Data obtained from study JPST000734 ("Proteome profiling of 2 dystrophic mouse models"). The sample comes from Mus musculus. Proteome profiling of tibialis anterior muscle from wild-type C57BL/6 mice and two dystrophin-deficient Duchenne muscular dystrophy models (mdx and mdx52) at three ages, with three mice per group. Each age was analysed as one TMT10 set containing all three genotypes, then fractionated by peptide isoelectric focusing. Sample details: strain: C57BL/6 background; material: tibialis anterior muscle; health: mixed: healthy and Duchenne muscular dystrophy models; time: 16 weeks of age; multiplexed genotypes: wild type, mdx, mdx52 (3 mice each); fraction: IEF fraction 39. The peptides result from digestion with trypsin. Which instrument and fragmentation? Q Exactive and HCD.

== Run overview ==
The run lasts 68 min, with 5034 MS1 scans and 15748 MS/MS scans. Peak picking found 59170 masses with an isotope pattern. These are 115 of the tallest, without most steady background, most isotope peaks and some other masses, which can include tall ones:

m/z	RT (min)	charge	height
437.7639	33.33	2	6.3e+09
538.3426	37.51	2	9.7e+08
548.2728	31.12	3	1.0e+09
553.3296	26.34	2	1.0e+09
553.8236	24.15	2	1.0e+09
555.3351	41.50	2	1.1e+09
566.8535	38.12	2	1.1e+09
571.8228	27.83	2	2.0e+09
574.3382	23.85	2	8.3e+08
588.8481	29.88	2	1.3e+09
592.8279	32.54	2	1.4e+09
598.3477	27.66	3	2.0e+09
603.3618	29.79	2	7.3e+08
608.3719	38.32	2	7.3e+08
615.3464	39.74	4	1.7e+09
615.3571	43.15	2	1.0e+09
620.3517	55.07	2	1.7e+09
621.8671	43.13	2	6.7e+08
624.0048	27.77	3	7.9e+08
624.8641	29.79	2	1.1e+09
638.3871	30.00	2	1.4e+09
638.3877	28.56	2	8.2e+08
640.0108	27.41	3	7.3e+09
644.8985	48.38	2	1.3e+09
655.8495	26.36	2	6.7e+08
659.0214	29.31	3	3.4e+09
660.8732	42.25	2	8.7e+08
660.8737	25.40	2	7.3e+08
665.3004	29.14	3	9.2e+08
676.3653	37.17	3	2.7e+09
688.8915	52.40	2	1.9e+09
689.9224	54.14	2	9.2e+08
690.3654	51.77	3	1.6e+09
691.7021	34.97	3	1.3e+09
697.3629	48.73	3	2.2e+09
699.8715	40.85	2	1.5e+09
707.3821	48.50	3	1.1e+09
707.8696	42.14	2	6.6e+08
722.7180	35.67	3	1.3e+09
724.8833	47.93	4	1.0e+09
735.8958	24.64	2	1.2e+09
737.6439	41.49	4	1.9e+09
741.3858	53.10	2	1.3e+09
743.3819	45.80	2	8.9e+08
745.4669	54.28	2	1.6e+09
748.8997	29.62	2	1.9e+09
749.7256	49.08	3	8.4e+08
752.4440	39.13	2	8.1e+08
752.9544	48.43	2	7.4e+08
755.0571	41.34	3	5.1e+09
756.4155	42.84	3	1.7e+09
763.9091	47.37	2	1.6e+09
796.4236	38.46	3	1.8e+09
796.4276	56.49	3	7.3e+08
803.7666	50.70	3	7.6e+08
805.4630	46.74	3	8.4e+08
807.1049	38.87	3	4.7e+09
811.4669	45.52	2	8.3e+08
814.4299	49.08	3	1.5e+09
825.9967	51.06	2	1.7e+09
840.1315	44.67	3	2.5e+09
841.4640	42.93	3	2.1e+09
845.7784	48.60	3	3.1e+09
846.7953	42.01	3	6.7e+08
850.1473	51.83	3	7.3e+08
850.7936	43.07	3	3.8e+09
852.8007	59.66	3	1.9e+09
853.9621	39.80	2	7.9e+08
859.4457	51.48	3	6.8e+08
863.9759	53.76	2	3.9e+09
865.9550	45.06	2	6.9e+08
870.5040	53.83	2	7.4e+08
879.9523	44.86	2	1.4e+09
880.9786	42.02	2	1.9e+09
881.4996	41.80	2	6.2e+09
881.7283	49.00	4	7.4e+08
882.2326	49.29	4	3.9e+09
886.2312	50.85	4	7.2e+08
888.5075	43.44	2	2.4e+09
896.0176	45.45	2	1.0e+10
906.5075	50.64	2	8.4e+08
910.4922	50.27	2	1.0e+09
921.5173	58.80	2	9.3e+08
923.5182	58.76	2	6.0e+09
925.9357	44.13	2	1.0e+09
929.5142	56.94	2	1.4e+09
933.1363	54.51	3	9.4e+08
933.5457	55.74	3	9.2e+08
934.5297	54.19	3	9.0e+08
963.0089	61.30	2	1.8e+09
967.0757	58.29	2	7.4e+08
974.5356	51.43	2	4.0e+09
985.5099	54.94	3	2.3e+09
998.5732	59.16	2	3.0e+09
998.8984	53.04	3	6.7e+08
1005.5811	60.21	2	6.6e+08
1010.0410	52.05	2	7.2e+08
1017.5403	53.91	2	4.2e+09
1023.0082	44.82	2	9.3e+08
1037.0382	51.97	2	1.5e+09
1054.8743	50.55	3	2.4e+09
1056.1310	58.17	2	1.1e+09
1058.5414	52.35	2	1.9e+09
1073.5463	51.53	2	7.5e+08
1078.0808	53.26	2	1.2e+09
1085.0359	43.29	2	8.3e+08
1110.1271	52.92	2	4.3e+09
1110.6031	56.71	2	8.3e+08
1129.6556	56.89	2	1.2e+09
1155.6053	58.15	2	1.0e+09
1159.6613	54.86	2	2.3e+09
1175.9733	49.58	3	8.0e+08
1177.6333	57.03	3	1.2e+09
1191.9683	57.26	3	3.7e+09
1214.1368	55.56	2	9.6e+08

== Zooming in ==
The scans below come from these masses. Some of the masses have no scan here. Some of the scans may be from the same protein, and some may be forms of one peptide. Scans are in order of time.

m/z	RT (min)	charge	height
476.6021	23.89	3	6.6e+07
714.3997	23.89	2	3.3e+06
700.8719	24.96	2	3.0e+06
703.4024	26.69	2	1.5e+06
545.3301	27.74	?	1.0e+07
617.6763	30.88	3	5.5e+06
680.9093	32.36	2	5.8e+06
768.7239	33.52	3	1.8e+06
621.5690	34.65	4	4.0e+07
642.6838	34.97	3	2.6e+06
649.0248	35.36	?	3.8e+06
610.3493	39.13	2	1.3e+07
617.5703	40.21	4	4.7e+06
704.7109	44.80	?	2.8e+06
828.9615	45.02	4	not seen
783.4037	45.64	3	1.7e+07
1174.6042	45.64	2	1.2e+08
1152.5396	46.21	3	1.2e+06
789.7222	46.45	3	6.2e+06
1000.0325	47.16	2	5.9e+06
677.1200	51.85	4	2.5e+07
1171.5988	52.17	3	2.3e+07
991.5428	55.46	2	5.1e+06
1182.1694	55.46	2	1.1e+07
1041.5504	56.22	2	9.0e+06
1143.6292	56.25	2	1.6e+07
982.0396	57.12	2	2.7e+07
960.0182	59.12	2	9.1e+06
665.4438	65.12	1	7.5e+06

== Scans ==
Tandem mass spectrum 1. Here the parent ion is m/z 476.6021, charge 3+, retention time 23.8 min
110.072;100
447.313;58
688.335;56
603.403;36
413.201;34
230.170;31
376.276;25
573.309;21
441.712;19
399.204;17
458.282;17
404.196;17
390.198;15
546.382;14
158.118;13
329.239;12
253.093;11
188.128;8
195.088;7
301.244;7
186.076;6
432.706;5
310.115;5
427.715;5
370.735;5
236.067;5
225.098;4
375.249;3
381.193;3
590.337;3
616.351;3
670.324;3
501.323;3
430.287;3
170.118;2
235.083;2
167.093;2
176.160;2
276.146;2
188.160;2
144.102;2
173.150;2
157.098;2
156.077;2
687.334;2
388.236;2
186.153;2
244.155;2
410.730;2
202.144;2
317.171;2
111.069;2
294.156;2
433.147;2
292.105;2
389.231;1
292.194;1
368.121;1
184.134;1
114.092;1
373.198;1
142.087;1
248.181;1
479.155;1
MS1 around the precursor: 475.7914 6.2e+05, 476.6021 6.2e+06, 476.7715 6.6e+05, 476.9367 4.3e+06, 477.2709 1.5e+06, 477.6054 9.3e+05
Best candidate: (+229.16)-VEN(+0.98)DHGVAK(+229.16)
Confidence: 0.99
Ions assigned: 376.276: y1, 447.313: y2, 546.382: y3, 603.403: y4, 370.735: y5²⁺, 329.239: b1, 458.282: b2, 573.309: b3, 688.335: b4, 413.201: b5²⁺, 441.712: b6²⁺, 670.324: b4-H2O, 404.196: b5-H2O²⁺, 432.706: b6-H2O²⁺, 301.244: a1, 430.287: a2, 157.098: int. GV, 167.093: int. HG-CO, 195.088: int. HG, 225.098: int. DH-CO, 253.093: int. DH, 294.156: int. HGV, 310.115: int. DHG, 368.121: int. N(+0.98)DH, 110.072: imm. H, 230.170: whole tag

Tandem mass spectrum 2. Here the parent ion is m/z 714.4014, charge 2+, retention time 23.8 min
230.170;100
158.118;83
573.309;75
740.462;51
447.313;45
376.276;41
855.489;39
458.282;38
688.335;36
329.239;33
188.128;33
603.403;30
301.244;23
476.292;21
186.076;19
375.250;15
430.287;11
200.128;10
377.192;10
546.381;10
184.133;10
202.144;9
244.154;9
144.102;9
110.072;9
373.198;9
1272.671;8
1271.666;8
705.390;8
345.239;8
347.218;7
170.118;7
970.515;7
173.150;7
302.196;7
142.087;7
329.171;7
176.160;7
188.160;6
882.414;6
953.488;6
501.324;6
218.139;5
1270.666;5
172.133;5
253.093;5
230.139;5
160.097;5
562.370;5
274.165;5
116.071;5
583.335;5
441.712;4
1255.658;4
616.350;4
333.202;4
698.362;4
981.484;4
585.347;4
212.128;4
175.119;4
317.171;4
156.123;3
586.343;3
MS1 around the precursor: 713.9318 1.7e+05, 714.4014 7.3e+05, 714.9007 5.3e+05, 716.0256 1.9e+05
Same neutral mass as scan 1, in a different charge state and at about the same time. Shared peaks include that scan's b2, b3, b4, b6²⁺, y1, y2, y3 and y4.
Best candidate: (+229.16)-VEN(+0.98)DHGVAK(+229.16)
Confidence: 0.99
Ions assigned: 376.276: y1, 447.313: y2, 546.381: y3, 603.403: y4, 740.462: y5, 855.489: y6, 970.515: y7, 329.239: b1, 458.282: b2, 573.309: b3, 688.335: b4, 882.414: b6, 441.712: b6²⁺, 981.484: b7, 953.488: y7-NH3, 301.244: a1, 430.287: a2, 705.390: precursor-H2O²⁺, 253.093: int. DH, 110.072: imm. H, 230.170: whole tag

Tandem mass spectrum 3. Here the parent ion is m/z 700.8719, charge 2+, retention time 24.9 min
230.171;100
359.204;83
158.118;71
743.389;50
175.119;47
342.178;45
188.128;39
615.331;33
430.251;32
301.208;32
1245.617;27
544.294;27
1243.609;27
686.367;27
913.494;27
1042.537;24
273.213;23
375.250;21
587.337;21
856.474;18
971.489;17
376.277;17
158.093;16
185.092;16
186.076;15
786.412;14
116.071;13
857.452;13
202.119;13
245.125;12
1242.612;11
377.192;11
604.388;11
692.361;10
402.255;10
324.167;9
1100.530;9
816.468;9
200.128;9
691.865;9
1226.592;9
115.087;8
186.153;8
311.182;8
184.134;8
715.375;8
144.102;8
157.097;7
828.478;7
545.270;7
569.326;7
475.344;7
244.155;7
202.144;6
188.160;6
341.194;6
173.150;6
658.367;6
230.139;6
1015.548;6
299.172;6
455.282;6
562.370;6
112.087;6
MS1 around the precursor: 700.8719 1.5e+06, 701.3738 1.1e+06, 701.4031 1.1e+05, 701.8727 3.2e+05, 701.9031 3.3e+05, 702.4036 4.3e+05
Best candidate: (+229.16)-AENAAGIGEPSR
Confidence: 0.99
Ions assigned: 175.119: y1, 359.204: y3, 545.270: y5, 715.375: y7, 786.412: y8, 857.452: y9, 971.489: y10, 1100.530: y11, 301.208: b1, 430.251: b2, 544.294: b3, 615.331: b4, 686.367: b5, 743.389: b6, 856.474: b7, 913.494: b8, 1042.537: b9, 158.093: y1-NH3, 245.125: y2-NH3, 341.194: y3-H2O, 342.178: y3-NH3, 273.213: a1, 402.255: a2, 587.337: a4, 828.478: a7, 691.865: precursor-H2O²⁺, 692.361: precursor-NH3²⁺, 157.097: int. PS-CO, 185.092: int. PS, 299.172: int. AGIG, 112.087: imm. R-NH3, 230.171: whole tag

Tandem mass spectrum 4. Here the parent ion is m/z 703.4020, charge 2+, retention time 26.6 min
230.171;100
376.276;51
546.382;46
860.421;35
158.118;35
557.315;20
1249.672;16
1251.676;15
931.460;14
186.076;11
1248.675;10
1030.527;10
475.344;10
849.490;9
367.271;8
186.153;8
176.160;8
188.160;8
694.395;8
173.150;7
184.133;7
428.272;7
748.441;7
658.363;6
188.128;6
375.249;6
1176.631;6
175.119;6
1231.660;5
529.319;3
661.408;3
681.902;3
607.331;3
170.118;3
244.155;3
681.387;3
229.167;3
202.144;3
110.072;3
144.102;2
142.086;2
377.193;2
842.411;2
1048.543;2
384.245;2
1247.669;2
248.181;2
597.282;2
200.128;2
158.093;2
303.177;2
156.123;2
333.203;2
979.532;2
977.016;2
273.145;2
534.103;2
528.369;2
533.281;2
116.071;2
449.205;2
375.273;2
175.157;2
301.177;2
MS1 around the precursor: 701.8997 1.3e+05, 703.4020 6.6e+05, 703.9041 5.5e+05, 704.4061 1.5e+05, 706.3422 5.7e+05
Best candidate: (+229.16)-PTETSDAVK(+229.16)
Confidence: 0.99
Ions assigned: 376.276: y1, 475.344: y2, 546.382: y3, 661.408: y4, 748.441: y5, 849.490: y6, 428.272: b2, 557.315: b3, 658.363: b4, 860.421: b6, 931.460: b7, 1030.527: b8, 528.369: y3-H2O, 842.411: b6-H2O, 529.319: a3, 694.395: precursor-H2O²⁺, 230.171: whole tag

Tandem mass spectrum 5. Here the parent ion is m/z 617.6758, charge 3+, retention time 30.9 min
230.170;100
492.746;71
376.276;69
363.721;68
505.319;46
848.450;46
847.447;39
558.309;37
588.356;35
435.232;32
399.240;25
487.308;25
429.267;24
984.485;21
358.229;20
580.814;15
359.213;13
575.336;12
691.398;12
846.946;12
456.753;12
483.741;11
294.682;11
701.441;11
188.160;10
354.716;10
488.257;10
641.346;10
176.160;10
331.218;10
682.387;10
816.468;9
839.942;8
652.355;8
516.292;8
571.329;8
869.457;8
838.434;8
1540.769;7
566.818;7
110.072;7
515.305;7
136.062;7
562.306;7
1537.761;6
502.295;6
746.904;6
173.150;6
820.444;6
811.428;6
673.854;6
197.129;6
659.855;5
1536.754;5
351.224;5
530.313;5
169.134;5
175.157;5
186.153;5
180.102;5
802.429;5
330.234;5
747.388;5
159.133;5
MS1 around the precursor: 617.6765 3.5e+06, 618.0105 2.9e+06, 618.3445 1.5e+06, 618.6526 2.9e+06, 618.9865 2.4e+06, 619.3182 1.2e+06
Best candidate: (+229.16)-EEGK(+229.16)EEWEK(+229.16)
Confidence: 0.99
Ions assigned: 376.276: y1, 505.319: y2, 691.398: y3, 820.444: y4, 682.387: y7²⁺, 746.904: y8²⁺, 359.213: b1, 488.257: b2, 516.292: b5²⁺, 580.814: b6²⁺, 673.854: b7²⁺, 487.308: y2-H2O, 802.429: y4-H2O, 331.218: a1, 230.170: whole tag

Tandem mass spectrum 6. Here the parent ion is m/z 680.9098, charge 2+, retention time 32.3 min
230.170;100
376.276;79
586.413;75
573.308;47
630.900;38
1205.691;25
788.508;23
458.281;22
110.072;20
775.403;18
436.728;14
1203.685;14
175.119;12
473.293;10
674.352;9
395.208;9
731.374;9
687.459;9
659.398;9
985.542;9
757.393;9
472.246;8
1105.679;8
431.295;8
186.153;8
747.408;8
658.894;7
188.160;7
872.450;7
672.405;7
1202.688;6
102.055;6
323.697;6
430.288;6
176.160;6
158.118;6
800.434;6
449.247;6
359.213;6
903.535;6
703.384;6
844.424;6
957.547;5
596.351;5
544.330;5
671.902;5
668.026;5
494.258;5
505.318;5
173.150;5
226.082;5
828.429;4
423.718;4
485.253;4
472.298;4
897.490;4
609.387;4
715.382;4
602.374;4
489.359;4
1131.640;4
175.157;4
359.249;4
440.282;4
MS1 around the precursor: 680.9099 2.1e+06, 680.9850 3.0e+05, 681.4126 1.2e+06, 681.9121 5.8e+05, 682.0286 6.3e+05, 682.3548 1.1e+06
Best candidate: (+229.16)-K(+100.02)DTTPIK(+229.16)
Confidence: 0.90
Ions assigned: 376.276: y1, 489.359: y2, 586.413: y3, 687.459: y4, 788.508: y5, 903.535: y6, 458.281: b1, 573.308: b2, 674.352: b3, 775.403: b4, 872.450: b5, 436.728: b5²⁺, 985.542: b6, 359.249: y1-NH3, 757.393: b4-H2O, 430.288: a1, 747.408: a4, 957.547: a6, 671.902: precursor-H2O²⁺, 230.170: whole tag, 672.405: precursor-H2O²⁺+i

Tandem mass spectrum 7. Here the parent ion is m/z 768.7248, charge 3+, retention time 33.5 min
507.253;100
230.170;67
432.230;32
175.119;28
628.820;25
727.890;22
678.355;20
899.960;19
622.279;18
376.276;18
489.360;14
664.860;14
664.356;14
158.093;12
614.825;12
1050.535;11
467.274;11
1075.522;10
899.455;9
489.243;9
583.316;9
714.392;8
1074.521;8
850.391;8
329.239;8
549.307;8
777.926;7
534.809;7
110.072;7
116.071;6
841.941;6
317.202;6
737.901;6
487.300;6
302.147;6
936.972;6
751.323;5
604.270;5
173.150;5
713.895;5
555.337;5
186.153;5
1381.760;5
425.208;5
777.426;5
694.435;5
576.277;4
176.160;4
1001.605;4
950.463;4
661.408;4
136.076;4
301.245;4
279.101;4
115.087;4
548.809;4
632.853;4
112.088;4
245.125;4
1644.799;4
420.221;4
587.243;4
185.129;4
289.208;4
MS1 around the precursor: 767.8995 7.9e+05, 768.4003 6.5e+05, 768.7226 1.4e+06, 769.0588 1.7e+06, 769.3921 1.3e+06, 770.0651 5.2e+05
Best candidate: (+229.16)-SDSGK(+229.16)YC(+57.02)VVVEN(+0.98)STGSR
Confidence: 0.99
Ions assigned: 175.119: y1, 420.221: y4, 507.253: y5, 622.279: y6, 751.323: y7, 850.391: y8, 936.972: y15²⁺, 317.202: b1, 432.230: b2, 467.274: b5²⁺, 548.809: b6²⁺, 628.820: b7²⁺, 678.355: b8²⁺, 727.890: b9²⁺, 777.426: b10²⁺, 841.941: b11²⁺, 899.455: b12²⁺, 158.093: y1-NH3, 245.125: y2-NH3, 302.147: y3-NH3, 489.243: y5-H2O, 604.270: y6-H2O, 289.208: a1, 112.088: imm. R-NH3, 136.076: imm. Y, 230.170: whole tag, 777.926: b10²⁺+i, 899.960: b12²⁺+i

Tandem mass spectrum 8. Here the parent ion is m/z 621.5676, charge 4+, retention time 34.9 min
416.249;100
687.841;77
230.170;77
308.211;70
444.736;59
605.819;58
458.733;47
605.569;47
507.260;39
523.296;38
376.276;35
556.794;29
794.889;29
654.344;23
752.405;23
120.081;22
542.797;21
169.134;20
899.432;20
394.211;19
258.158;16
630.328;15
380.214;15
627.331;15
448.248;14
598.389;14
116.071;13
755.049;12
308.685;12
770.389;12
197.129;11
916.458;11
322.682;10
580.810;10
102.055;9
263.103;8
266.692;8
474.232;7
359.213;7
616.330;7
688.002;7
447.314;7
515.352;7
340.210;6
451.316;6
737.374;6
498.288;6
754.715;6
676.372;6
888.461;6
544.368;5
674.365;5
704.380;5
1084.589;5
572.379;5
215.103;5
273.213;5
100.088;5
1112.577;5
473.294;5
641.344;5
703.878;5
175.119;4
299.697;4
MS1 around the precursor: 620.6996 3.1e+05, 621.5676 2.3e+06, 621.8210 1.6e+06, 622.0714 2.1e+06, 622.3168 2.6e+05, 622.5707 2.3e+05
Best candidate: (+229.16)-EREE(+14.02)EPVFDVDSEM(+15.99)RK(+229.16)
Confidence: 0.80
Competing matches: (+229.16)-ERE(+14.02)EEPVFDVDSEM(+15.99)RK(+229.16) (prob. 0.10)
Too few site-determining ions to place the modification firmly.
Ions assigned (best match): 376.276: y1, 266.692: y2²⁺, 340.210: y3²⁺, 448.248: y5²⁺, 359.213: b1, 258.158: b2²⁺, 322.682: b3²⁺, 394.211: b4²⁺, 916.458: b5, 458.733: b5²⁺, 507.260: b6²⁺, 1112.577: b7, 556.794: b7²⁺, 630.328: b8²⁺, 687.841: b9²⁺, 737.374: b10²⁺, 794.889: b11²⁺, 515.352: y2-NH3, 308.211: y3-CH4SO²⁺, 416.249: y5-CH4SO²⁺, 498.288: b2-NH3, 627.331: b3-NH3, 770.389: b4-NH3, 899.432: b5-NH3, 888.461: a5, 1084.589: a7, 605.569: precursor-CH4SO⁴⁺, 102.055: imm. E, 120.081: imm. F, 230.170: whole tag, 605.819: precursor-CH4SO⁴⁺+i

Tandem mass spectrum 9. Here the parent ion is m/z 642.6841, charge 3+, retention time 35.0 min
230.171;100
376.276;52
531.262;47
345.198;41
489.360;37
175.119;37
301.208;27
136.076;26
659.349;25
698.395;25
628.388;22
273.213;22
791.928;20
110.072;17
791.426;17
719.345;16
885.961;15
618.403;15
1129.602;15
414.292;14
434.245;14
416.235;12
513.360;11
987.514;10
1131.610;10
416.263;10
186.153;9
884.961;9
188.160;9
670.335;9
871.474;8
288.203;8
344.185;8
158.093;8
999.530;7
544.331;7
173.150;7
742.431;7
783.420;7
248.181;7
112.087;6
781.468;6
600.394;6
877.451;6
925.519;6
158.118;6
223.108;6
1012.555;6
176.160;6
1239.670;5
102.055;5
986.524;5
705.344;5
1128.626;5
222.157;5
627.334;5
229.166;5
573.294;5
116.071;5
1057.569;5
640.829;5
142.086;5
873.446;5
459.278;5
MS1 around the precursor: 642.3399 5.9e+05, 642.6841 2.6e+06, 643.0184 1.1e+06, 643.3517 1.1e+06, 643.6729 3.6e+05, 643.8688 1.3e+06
Best candidate: (+229.16)-DAN(+0.98)RLNSGSYELK(+229.16)
Confidence: 0.99
Ions assigned: 376.276: y1, 489.360: y2, 618.403: y3, 781.468: y4, 925.519: y6, 1012.555: y7, 1239.670: y9, 698.395: y10²⁺, 791.426: y12²⁺, 345.198: b1, 416.235: b2, 531.262: b3, 344.185: b4²⁺, 573.294: b9²⁺, 719.345: b11²⁺, 600.394: y3-H2O, 670.335: b4-NH3, 783.420: b5-NH3, 102.055: imm. E, 112.087: imm. R-NH3, 136.076: imm. Y, 230.171: whole tag, 791.928: y12²⁺+i

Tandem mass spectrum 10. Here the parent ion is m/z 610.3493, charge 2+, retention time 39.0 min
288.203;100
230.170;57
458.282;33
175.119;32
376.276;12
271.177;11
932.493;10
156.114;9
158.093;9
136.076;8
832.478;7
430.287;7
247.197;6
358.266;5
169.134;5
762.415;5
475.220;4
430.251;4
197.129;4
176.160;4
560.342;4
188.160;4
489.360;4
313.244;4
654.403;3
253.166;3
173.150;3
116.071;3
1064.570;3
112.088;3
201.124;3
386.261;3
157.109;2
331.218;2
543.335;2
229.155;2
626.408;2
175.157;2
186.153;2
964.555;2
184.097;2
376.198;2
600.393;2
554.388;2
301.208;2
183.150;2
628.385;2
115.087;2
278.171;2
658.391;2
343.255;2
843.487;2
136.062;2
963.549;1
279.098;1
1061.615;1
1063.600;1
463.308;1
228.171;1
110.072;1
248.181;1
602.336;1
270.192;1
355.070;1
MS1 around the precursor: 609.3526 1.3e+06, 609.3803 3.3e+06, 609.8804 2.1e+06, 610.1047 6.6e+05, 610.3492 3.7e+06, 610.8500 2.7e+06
Best candidate: (+229.16)-K(+100.02)PVYDLR
Confidence: 0.90
Ions assigned: 175.119: y1, 288.203: y2, 762.415: y6, 458.282: b1, 654.403: b3, 932.493: b5, 157.109: y1-H2O, 158.093: y1-NH3, 270.192: y2-H2O, 271.177: y2-NH3, 430.287: a1, 626.408: a3, 169.134: int. PV-CO, 197.129: int. PV, 279.098: int. YD, 475.220: int. PVYD, 112.088: imm. R-NH3, 136.076: imm. Y, 230.170: whole tag

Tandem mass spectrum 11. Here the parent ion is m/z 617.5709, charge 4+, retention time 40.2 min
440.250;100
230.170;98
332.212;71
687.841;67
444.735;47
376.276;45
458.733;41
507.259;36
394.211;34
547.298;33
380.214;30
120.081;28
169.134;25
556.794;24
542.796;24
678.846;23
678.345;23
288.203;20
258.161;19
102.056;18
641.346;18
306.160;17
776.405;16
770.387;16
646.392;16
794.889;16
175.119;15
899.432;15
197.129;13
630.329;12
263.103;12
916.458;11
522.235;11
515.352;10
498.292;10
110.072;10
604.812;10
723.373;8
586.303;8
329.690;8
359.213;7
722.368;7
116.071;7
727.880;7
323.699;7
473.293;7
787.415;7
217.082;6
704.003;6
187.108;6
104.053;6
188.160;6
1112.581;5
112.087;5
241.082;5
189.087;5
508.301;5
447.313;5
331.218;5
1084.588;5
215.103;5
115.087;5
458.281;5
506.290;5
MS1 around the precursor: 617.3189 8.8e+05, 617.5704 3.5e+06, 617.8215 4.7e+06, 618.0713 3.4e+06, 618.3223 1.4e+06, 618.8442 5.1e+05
Best candidate: (+229.16)-ERE(+14.02)EEPVFDVDSEMRK(+229.16)
Confidence: 0.85
Ions assigned: 376.276: y1, 332.212: y3²⁺, 440.250: y5²⁺, 547.298: y7²⁺, 604.812: y8²⁺, 678.345: y9²⁺, 727.880: y10²⁺, 776.405: y11²⁺, 359.213: b1, 258.161: b2²⁺, 329.690: b3²⁺, 787.415: b4, 394.211: b4²⁺, 916.458: b5, 458.733: b5²⁺, 507.259: b6²⁺, 1112.581: b7, 556.794: b7²⁺, 630.329: b8²⁺, 687.841: b9²⁺, 794.889: b11²⁺, 515.352: y2-NH3, 646.392: y3-NH3, 323.699: y3-NH3²⁺, 498.292: b2-NH3, 641.346: b3-NH3, 770.387: b4-NH3, 899.432: b5-NH3, 331.218: a1, 1084.588: a7, 169.134: int. PV-CO, 187.108: int. DV-CO, 189.087: int. SE-CO, 197.129: int. PV, 215.103: int. DV, 217.082: int. SE, 263.103: int. FD, 102.056: imm. E, 104.053: imm. M, 112.087: imm. R-NH3, 120.081: imm. F, 230.170: whole tag, 678.846: y9²⁺+i

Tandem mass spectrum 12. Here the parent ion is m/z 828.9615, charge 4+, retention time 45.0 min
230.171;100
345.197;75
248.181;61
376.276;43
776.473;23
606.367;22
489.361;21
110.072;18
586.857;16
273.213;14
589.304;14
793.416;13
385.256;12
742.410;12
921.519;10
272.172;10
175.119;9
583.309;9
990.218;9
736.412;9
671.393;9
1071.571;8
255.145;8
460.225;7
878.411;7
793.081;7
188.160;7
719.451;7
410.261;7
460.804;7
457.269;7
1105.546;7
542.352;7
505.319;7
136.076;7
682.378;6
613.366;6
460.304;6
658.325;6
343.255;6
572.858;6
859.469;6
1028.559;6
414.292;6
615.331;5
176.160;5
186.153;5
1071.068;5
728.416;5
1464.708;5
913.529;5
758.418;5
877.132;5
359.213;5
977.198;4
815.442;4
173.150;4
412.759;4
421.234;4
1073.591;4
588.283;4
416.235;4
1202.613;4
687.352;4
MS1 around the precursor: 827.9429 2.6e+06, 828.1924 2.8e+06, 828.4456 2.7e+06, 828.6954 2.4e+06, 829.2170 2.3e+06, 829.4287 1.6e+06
Best candidate: (+229.16)-N(+0.98)AAGAISK(+229.16)PSDSTGPITAK(+229.16)DEVELPR
Confidence: 0.90
Ions assigned: 175.119: y1, 272.172: y2, 385.256: y3, 613.366: y5, 742.410: y6, 921.519: y15²⁺, 1071.068: y18²⁺, 990.218: y25³⁺, 345.197: b1, 416.235: b2, 615.331: b5, 728.416: b6, 815.442: b7, 586.857: b8²⁺, 736.412: b11²⁺, 255.145: y2-NH3, 542.352: int. SK(+229.16)P, 230.171: whole tag, 1071.571: y18²⁺+i

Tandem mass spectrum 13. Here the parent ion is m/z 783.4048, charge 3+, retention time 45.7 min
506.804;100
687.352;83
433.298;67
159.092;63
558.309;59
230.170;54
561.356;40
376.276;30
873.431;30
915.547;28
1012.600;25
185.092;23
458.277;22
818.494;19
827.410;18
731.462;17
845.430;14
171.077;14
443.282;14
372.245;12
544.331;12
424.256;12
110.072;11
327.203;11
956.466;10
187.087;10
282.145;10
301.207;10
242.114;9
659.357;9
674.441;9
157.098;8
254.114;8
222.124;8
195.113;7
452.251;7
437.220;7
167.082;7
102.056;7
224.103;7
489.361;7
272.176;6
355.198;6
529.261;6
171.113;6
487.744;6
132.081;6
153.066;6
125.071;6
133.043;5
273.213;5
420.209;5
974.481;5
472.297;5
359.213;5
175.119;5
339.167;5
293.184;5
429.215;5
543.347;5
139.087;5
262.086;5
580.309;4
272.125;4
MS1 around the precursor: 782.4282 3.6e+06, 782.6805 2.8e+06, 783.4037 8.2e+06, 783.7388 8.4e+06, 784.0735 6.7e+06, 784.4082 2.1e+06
Best candidate: (+229.16)-AAADEWTTC(+57.02)TPPSGLQGK(+229.16)
Confidence: 0.99
Ions assigned: 376.276: y1, 433.298: y2, 561.356: y3, 674.441: y4, 731.462: y5, 818.494: y6, 915.547: y7, 458.277: y7²⁺, 1012.600: y8, 506.804: y8²⁺, 301.207: b1, 372.245: b2, 443.282: b3, 558.309: b4, 687.352: b5, 873.431: b6, 974.481: b7, 543.347: y3-H2O, 544.331: y3-NH3, 956.466: b7-H2O, 273.213: a1, 659.357: a5, 157.098: int. PS-CO, 167.082: int. PS-H2O, 171.113: int. GL, 185.092: int. PS, 195.113: int. PP, 224.103: int. PSG-H2O, 242.114: int. PSG, 262.086: int. TC(+57.02), 282.145: int. PPS, 339.167: int. PPSG, 355.198: int. PSGL, 452.251: int. PPSGL, 580.309: int. PPSGLQ, 102.056: imm. E, 133.043: imm. C(cam), 159.092: imm. W, 230.170: whole tag

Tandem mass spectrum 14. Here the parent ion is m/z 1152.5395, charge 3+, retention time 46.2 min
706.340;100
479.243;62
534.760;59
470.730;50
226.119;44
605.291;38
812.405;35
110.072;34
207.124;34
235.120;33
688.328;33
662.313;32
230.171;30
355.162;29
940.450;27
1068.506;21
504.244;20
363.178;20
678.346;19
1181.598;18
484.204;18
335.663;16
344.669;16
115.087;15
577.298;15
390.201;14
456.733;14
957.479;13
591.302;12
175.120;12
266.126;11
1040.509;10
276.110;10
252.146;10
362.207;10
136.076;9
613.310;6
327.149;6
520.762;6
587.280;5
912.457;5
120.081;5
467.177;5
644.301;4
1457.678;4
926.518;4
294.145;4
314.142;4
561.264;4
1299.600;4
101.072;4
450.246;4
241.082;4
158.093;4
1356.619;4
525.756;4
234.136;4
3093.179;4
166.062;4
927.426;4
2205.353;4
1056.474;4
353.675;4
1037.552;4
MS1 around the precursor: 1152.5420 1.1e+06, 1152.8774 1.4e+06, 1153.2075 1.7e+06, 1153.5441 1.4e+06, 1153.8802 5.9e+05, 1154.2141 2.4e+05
Best candidate: (+229.16)-C(+57.02)NTTPHQIPQEEYTATGLEEN(+0.98)AQYQFR
Confidence: 0.98
Ions assigned: 175.120: y1, 450.246: y3, 613.310: y4, 812.405: y6, 927.426: y7, 1056.474: y8, 390.201: b1, 504.244: b2, 605.291: b3, 706.340: b4, 940.450: b6, 470.730: b6²⁺, 1068.506: b7, 534.760: b7²⁺, 1181.598: b8, 591.302: b8²⁺, 158.093: y1-NH3, 587.280: b3-H2O, 688.328: b4-H2O, 525.756: b7-H2O²⁺, 362.207: a1, 577.298: a3, 678.346: a4, 912.457: a6, 1040.509: a7, 207.124: int. PH-CO, 226.119: int. PQ, 235.120: int. PH, 266.126: int. HQ, 355.162: int. PQE, 363.178: int. PHQ, 484.204: int. PQEE, 101.072: imm. Q, 110.072: imm. H, 120.081: imm. F, 136.076: imm. Y, 230.171: whole tag

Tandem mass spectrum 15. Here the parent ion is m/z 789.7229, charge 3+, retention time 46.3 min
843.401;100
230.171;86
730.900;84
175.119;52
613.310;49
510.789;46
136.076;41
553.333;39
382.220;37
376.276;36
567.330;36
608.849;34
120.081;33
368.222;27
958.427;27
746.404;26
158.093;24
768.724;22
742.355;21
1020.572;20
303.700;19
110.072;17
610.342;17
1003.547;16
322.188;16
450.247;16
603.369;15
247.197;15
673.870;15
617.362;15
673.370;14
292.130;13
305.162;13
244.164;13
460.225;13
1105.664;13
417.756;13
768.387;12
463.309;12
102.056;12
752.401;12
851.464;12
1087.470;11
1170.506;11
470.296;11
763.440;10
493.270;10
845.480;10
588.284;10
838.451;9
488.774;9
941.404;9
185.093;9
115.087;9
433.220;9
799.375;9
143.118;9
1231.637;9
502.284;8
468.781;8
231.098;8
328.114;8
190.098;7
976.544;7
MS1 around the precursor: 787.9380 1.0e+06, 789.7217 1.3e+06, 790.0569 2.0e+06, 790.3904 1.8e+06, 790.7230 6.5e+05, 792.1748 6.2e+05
Best candidate: (+229.16)-TRFEVTGLM(+15.99)EN(+0.98)TEYQFR
Confidence: 0.99
Ions assigned: 175.119: y1, 322.188: y2, 450.247: y3, 613.310: y4, 742.355: y5, 843.401: y6, 958.427: y7, 1087.470: y8, 244.164: b2²⁺, 382.220: b4²⁺, 1020.572: b7, 510.789: b7²⁺, 567.330: b8²⁺, 158.093: y1-NH3, 305.162: y2-NH3, 433.220: y3-NH3, 941.404: y7-NH3, 1170.506: y9-CH4SO, 470.296: b2-NH3, 617.362: b3-NH3, 746.404: b4-NH3, 845.480: b5-NH3, 1003.547: b7-NH3, 768.387: precursor-CH4SO³⁺, 231.098: int. TE, 292.130: int. YQ, 102.056: imm. E, 120.081: imm. F, 136.076: imm. Y, 230.171: whole tag, 768.724: precursor-CH4SO³⁺+i

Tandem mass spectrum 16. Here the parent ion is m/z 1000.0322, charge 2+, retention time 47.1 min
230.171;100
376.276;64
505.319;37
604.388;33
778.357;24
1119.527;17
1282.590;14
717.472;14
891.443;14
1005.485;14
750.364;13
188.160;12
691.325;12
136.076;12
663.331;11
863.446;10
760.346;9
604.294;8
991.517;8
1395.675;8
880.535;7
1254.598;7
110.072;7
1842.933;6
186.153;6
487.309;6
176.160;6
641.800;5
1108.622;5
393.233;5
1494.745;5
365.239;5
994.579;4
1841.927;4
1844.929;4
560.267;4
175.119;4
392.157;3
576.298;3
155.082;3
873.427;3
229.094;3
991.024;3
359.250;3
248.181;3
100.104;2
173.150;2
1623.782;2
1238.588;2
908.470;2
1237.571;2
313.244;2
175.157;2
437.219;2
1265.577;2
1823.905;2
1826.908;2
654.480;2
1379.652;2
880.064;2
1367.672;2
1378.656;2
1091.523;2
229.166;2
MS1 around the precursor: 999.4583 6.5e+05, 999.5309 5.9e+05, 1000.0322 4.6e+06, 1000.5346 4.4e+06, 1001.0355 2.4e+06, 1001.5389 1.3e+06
Best candidate: (+229.16)-YD(-18.01)GGSSINNYIVEK(+229.16)
Confidence: 0.85
Ions assigned: 376.276: y1, 505.319: y2, 604.388: y3, 717.472: y4, 880.535: y5, 994.579: y6, 1108.622: y7, 393.233: b1, 604.294: b4, 691.325: b5, 778.357: b6, 891.443: b7, 1005.485: b8, 1119.527: b9, 1282.590: b10, 1395.675: b11, 1494.745: b12, 1623.782: b13, 359.250: y1-NH3, 487.309: y2-H2O, 760.346: b6-H2O, 873.427: b7-H2O, 1265.577: b10-NH3, 1378.656: b11-NH3, 365.239: a1, 576.298: a4, 663.331: a5, 750.364: a6, 863.446: a7, 1254.598: a10, 1367.672: a11, 991.024: precursor-H2O²⁺, 991.517: precursor-NH3²⁺, 229.094: int. NN, 392.157: int. NNY, 136.076: imm. Y, 230.171: whole tag, 1379.652: b11-NH3+i

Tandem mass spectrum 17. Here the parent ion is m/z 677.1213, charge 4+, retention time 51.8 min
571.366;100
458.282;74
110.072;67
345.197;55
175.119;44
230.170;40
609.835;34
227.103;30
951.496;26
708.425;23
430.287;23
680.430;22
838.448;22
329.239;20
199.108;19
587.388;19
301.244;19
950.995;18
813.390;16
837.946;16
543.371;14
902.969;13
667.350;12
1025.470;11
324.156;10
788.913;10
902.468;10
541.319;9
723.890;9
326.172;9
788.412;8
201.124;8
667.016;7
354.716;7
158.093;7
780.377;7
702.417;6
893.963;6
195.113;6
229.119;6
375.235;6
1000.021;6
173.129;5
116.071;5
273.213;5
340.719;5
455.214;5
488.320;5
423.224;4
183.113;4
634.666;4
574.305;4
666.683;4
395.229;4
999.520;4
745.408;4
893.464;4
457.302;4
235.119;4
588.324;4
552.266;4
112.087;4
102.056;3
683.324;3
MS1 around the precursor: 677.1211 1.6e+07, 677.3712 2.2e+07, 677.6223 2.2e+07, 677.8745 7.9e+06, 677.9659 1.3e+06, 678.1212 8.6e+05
Best candidate: (+229.16)-DILHPPEVELDVTC(+57.02)RDVITVR
Confidence: 0.99
Ions assigned: 175.119: y1, 375.235: y3, 488.320: y4, 587.388: y5, 702.417: y6, 609.835: y10²⁺, 667.350: y11²⁺, 723.890: y12²⁺, 788.412: y13²⁺, 837.946: y14²⁺, 902.468: y15²⁺, 950.995: y16²⁺, 999.520: y17²⁺, 666.683: y17³⁺, 345.197: b1, 458.282: b2, 571.366: b3, 708.425: b4, 354.716: b4²⁺, 158.093: y1-NH3, 893.464: y15-H2O²⁺, 893.963: y15-NH3²⁺, 430.287: a2, 543.371: a3, 680.430: a4, 173.129: int. VT-CO, 183.113: int. VT-H2O, 195.113: int. PP, 199.108: int. PE-CO, 201.124: int. VT, 227.103: int. PE, 229.119: int. EV, 235.119: int. HP, 324.156: int. PPE, 326.172: int. PEV, 423.224: int. PPEV, 455.214: int. PEVE, 552.266: int. PPEVE, 683.324: int. PEVELD, 102.056: imm. E, 110.072: imm. H, 112.087: imm. R-NH3, 230.170: whole tag, 667.016: y17³⁺+i, 788.913: y13²⁺+i, 838.448: y14²⁺+i, 902.969: y15²⁺+i, 951.496: y16²⁺+i, 1000.021: y17²⁺+i

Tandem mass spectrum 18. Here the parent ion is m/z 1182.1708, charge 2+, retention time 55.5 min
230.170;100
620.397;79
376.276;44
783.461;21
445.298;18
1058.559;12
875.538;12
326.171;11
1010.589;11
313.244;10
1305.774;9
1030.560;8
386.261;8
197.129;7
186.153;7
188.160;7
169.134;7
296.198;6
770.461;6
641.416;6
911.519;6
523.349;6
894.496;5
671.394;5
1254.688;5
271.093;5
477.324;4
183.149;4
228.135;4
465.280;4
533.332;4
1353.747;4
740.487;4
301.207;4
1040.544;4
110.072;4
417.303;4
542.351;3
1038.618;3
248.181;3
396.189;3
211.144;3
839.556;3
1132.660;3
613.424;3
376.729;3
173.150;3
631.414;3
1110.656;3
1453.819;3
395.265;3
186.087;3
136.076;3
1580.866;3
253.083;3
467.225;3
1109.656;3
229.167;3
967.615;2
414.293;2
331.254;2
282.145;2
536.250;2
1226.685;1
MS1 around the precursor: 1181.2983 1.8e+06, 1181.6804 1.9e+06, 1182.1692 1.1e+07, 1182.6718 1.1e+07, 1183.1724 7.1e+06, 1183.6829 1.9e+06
Best candidate: (+229.16)-STPLDSK(+100.02)PVVVQYPFK(+229.16)
Confidence: 0.85
Ions assigned: 376.276: y1, 523.349: y2, 620.397: y3, 783.461: y4, 911.519: y5, 1010.589: y6, 1109.656: y7, 1305.774: y9, 1058.559: b7, 1254.688: b9, 1353.747: b10, 1580.866: b12, 894.496: y5-NH3, 1040.544: b7-H2O, 1030.560: a7, 1226.685: a9, 296.198: int. PVV, 326.171: int. PLD, 395.265: int. PVVV, 536.250: int. QYPF, 136.076: imm. Y, 230.170: whole tag, 1110.656: y7+i

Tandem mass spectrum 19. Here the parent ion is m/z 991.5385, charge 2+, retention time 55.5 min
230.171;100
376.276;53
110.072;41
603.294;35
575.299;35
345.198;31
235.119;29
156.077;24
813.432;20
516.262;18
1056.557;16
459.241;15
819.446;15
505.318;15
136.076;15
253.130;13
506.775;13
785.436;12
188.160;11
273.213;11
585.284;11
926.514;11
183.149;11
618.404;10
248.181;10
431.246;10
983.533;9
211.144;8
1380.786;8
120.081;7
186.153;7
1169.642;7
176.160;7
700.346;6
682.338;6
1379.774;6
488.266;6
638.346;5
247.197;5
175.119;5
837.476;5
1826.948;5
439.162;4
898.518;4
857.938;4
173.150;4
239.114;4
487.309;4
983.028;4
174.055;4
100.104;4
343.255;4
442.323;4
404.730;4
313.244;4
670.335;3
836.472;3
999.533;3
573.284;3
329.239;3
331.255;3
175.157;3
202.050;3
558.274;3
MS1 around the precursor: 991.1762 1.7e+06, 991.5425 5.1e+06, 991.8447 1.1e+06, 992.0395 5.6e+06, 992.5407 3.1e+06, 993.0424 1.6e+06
Best candidate: (+229.16)-DNGSPILGYW(+31.99)LEK(+229.16)
Confidence: 0.90
Ions assigned: 376.276: y1, 505.318: y2, 618.404: y3, 836.472: y4, 999.533: y5, 1056.557: y6, 1169.642: y7, 1379.774: y9, 819.446: y12²⁺, 345.198: b1, 459.241: b2, 516.262: b3, 603.294: b4, 700.346: b5, 813.432: b6, 926.514: b7, 983.533: b8, 487.309: y2-H2O, 585.284: b4-H2O, 682.338: b5-H2O, 431.246: a2, 488.266: a3, 575.299: a4, 785.436: a6, 898.518: a7, 983.028: precursor-NH3²⁺, 183.149: int. PI-CO, 211.144: int. PI, 439.162: int. GYW(+31.99), 136.076: imm. Y, 230.171: whole tag, 1380.786: y9+i

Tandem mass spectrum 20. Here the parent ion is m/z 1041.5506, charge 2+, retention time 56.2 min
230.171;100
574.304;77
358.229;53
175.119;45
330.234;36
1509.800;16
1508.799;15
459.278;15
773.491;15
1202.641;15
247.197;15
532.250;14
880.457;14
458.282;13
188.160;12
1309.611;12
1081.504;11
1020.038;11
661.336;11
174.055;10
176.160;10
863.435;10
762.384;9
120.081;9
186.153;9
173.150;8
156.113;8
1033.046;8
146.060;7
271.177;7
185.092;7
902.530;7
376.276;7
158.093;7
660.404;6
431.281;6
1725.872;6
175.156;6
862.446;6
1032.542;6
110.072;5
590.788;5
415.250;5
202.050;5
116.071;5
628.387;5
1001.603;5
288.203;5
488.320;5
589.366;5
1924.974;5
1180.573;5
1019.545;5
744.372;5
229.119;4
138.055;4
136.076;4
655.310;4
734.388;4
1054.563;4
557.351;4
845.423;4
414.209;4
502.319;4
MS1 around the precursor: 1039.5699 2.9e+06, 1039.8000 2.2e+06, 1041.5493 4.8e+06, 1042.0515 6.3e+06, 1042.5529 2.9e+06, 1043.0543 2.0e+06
Best candidate: (+229.16)-QTDSTTW(+31.99)VELATTVIR
Confidence: 0.90
Ions assigned: 175.119: y1, 288.203: y2, 488.320: y4, 589.366: y5, 660.404: y6, 773.491: y7, 902.530: y8, 1001.603: y9, 1508.799: y13, 358.229: b1, 459.278: b2, 574.304: b3, 661.336: b4, 762.384: b5, 863.435: b6, 1081.504: b7, 1180.573: b8, 1309.611: b9, 158.093: y1-NH3, 271.177: y2-NH3, 1202.641: y10-NH3, 744.372: b5-H2O, 845.423: b6-H2O, 330.234: a1, 431.281: a2, 734.388: a5, 1032.542: precursor-H2O²⁺, 1033.046: precursor-NH3²⁺, 229.119: int. VE, 230.171: whole tag, 1509.800: y13+i

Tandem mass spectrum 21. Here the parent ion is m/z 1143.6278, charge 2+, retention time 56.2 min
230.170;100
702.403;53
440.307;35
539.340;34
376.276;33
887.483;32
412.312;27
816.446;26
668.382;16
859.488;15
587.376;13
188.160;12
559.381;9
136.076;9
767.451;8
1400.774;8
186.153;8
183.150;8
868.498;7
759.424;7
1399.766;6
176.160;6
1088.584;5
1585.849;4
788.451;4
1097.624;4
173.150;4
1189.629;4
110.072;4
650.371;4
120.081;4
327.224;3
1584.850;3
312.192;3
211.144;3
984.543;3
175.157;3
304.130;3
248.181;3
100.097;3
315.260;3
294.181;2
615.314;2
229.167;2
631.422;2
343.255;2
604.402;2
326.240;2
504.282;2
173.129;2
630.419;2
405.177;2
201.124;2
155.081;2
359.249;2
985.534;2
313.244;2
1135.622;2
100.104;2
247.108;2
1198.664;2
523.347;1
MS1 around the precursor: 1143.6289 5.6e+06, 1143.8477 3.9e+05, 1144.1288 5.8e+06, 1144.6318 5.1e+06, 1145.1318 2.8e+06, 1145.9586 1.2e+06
Best candidate: (+229.16)-PLFDGGAPITGYTVEYK(+229.16)
Confidence: 0.99
Ions assigned: 376.276: y1, 539.340: y2, 668.382: y3, 767.451: y4, 868.498: y5, 1088.584: y7, 1189.629: y8, 1399.766: y10, 1584.850: y13, 327.224: b1, 440.307: b2, 587.376: b3, 702.403: b4, 759.424: b5, 816.446: b6, 887.483: b7, 984.543: b8, 1097.624: b9, 1198.664: b10, 359.249: y1-NH3, 650.371: y3-H2O, 412.312: a2, 559.381: a3, 788.451: a6, 859.488: a7, 173.129: int. TV-CO, 183.150: int. PI-CO, 201.124: int. TV, 211.144: int. PI, 294.181: int. PIT-H2O, 312.192: int. PIT, 120.081: imm. F, 136.076: imm. Y, 230.170: whole tag, 1400.774: y10+i, 1585.849: y13+i

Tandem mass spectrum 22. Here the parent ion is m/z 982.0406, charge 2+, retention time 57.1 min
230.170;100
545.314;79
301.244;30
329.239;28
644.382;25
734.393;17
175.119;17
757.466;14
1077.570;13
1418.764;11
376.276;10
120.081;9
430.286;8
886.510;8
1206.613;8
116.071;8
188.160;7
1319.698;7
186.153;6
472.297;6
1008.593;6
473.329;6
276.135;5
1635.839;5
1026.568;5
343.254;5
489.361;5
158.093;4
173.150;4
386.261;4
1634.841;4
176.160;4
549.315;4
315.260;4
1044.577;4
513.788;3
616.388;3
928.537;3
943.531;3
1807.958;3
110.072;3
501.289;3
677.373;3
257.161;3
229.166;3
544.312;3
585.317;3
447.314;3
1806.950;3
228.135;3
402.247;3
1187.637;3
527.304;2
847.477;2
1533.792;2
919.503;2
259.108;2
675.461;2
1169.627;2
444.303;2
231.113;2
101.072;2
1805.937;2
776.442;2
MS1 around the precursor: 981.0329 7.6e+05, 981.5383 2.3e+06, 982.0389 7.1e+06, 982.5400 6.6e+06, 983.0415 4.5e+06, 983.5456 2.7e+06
Best candidate: (+229.16)-VTDVIEGTE(+14.02)VQFQVR
Confidence: 0.90
Ions assigned: 175.119: y1, 402.247: y3, 549.315: y4, 677.373: y5, 776.442: y6, 919.503: y7, 1077.570: y9, 1206.613: y10, 1319.698: y11, 1418.764: y12, 1533.792: y13, 1634.841: y14, 329.239: b1, 430.286: b2, 545.314: b3, 644.382: b4, 757.466: b5, 886.510: b6, 943.531: b7, 1044.577: b8, 1187.637: b9, 158.093: y1-NH3, 257.161: y2-NH3, 527.304: b3-H2O, 1026.568: b8-H2O, 1169.627: b9-H2O, 301.244: a1, 616.388: a4, 228.135: int. VQ, 276.135: int. QF, 101.072: imm. Q, 120.081: imm. F, 230.170: whole tag, 1635.839: y14+i

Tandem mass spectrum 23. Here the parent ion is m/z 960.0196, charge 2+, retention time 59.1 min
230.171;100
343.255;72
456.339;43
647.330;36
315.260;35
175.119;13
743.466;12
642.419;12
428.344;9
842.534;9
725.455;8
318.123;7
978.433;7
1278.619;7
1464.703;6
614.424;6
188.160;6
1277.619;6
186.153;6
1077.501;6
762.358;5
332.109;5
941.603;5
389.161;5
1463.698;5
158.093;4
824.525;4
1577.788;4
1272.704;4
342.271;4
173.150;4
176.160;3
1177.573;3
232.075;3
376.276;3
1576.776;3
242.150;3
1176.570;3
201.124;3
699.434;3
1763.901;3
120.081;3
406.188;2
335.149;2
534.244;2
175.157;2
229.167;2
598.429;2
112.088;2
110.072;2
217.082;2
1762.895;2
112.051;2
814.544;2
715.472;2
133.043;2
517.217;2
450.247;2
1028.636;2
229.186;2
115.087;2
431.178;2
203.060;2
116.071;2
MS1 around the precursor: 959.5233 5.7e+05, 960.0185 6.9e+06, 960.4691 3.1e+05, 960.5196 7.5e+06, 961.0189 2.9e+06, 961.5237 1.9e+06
Best candidate: (+229.16)-LLWTVVSEDIQAC(+57.02)R
Confidence: 0.99
Ions assigned: 175.119: y1, 335.149: y2, 406.188: y3, 534.244: y4, 647.330: y5, 762.358: y6, 978.433: y8, 1077.501: y9, 1176.570: y10, 1277.619: y11, 1463.698: y12, 1576.776: y13, 343.255: b1, 456.339: b2, 642.419: b3, 743.466: b4, 842.534: b5, 941.603: b6, 1028.636: b7, 1272.704: b9, 158.093: y1-NH3, 318.123: y2-NH3, 389.161: y3-NH3, 517.217: y4-NH3, 725.455: b4-H2O, 824.525: b5-H2O, 315.260: a1, 428.344: a2, 614.424: a3, 715.472: a4, 814.544: a5, 201.124: int. TV, 217.082: int. SE, 232.075: int. AC(+57.02), 242.150: int. IQ, 332.109: int. SED, 431.178: int. VSED, 112.088: imm. R-NH3, 133.043: imm. C(cam), 230.171: whole tag, 1177.573: y10+i, 1278.619: y11+i, 1464.703: y12+i, 1577.788: y13+i

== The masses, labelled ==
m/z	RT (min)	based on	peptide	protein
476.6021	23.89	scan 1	(+229.16)-VEN(+0.98)DHGVAK(+229.16)	Ttn
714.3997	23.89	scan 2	(+229.16)-VEN(+0.98)DHGVAK(+229.16)	Ttn
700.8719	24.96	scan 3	(+229.16)-AENAAGIGEPSR	Ttn
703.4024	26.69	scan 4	(+229.16)-PTETSDAVK(+229.16)	Ttn
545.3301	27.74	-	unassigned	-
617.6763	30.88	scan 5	(+229.16)-EEGK(+229.16)EEWEK(+229.16)	Ttn
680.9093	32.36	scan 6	(+229.16)-K(+100.02)DTTPIK(+229.16)	Ttn
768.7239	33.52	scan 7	(+229.16)-SDSGK(+229.16)YC(+57.02)VVVEN(+0.98)STGSR	Ttn
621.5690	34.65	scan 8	(+229.16)-EREE(+14.02)EPVFDVDSEM(+15.99)RK(+229.16) (site uncertain)	Ttn
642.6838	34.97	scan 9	(+229.16)-DAN(+0.98)RLNSGSYELK(+229.16)	Ttn
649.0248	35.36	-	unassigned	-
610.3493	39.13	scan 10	(+229.16)-K(+100.02)PVYDLR	Ttn
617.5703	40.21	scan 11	(+229.16)-ERE(+14.02)EEPVFDVDSEMRK(+229.16)	Ttn
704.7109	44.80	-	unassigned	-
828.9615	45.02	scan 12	(+229.16)-N(+0.98)AAGAISK(+229.16)PSDSTGPITAK(+229.16)DEVELPR	Ttn
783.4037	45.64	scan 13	(+229.16)-AAADEWTTC(+57.02)TPPSGLQGK(+229.16)	Ttn
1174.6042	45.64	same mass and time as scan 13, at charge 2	(+229.16)-AAADEWTTC(+57.02)TPPSGLQGK(+229.16)	Ttn
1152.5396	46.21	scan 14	(+229.16)-C(+57.02)NTTPHQIPQEEYTATGLEEN(+0.98)AQYQFR	Ttn
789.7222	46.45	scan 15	(+229.16)-TRFEVTGLM(+15.99)EN(+0.98)TEYQFR	Ttn
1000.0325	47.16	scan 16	(+229.16)-YD(-18.01)GGSSINNYIVEK(+229.16)	Ttn
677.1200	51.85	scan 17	(+229.16)-DILHPPEVELDVTC(+57.02)RDVITVR	Ttn
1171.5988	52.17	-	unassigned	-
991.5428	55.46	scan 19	(+229.16)-DNGSPILGYW(+31.99)LEK(+229.16)	Ttn
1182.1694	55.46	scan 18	(+229.16)-STPLDSK(+100.02)PVVVQYPFK(+229.16)	Ttn
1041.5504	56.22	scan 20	(+229.16)-QTDSTTW(+31.99)VELATTVIR	Ttn
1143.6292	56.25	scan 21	(+229.16)-PLFDGGAPITGYTVEYK(+229.16)	Ttn
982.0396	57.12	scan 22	(+229.16)-VTDVIEGTE(+14.02)VQFQVR	Ttn
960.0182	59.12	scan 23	(+229.16)-LLWTVVSEDIQAC(+57.02)R	Ttn
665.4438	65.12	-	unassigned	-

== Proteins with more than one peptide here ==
- Scans 1, 2, 3, 4, 5, 6, 7, 8, 9, 10, 11, 12, 13, 14, 15, 16, 17, 18, 19, 20, 21, 22 and 23: 21 peptides of Titin (Ttn, A2ASS6). These scans cover residues 16034-16048, 16445-16456, 16572-16580, 16717-16729, 18250-18258, 18673-18689, 19690-19710, 21028-21054, 21120-21126, 21436-21452, 22306-22319, 22989-23004, 24056-24069, 25388-25413, 25989-25997, 26277-26292, 26833-26850, 27824-27830, 27896-27912, 27968-27983 and 28723-28735 of its 35213 residues.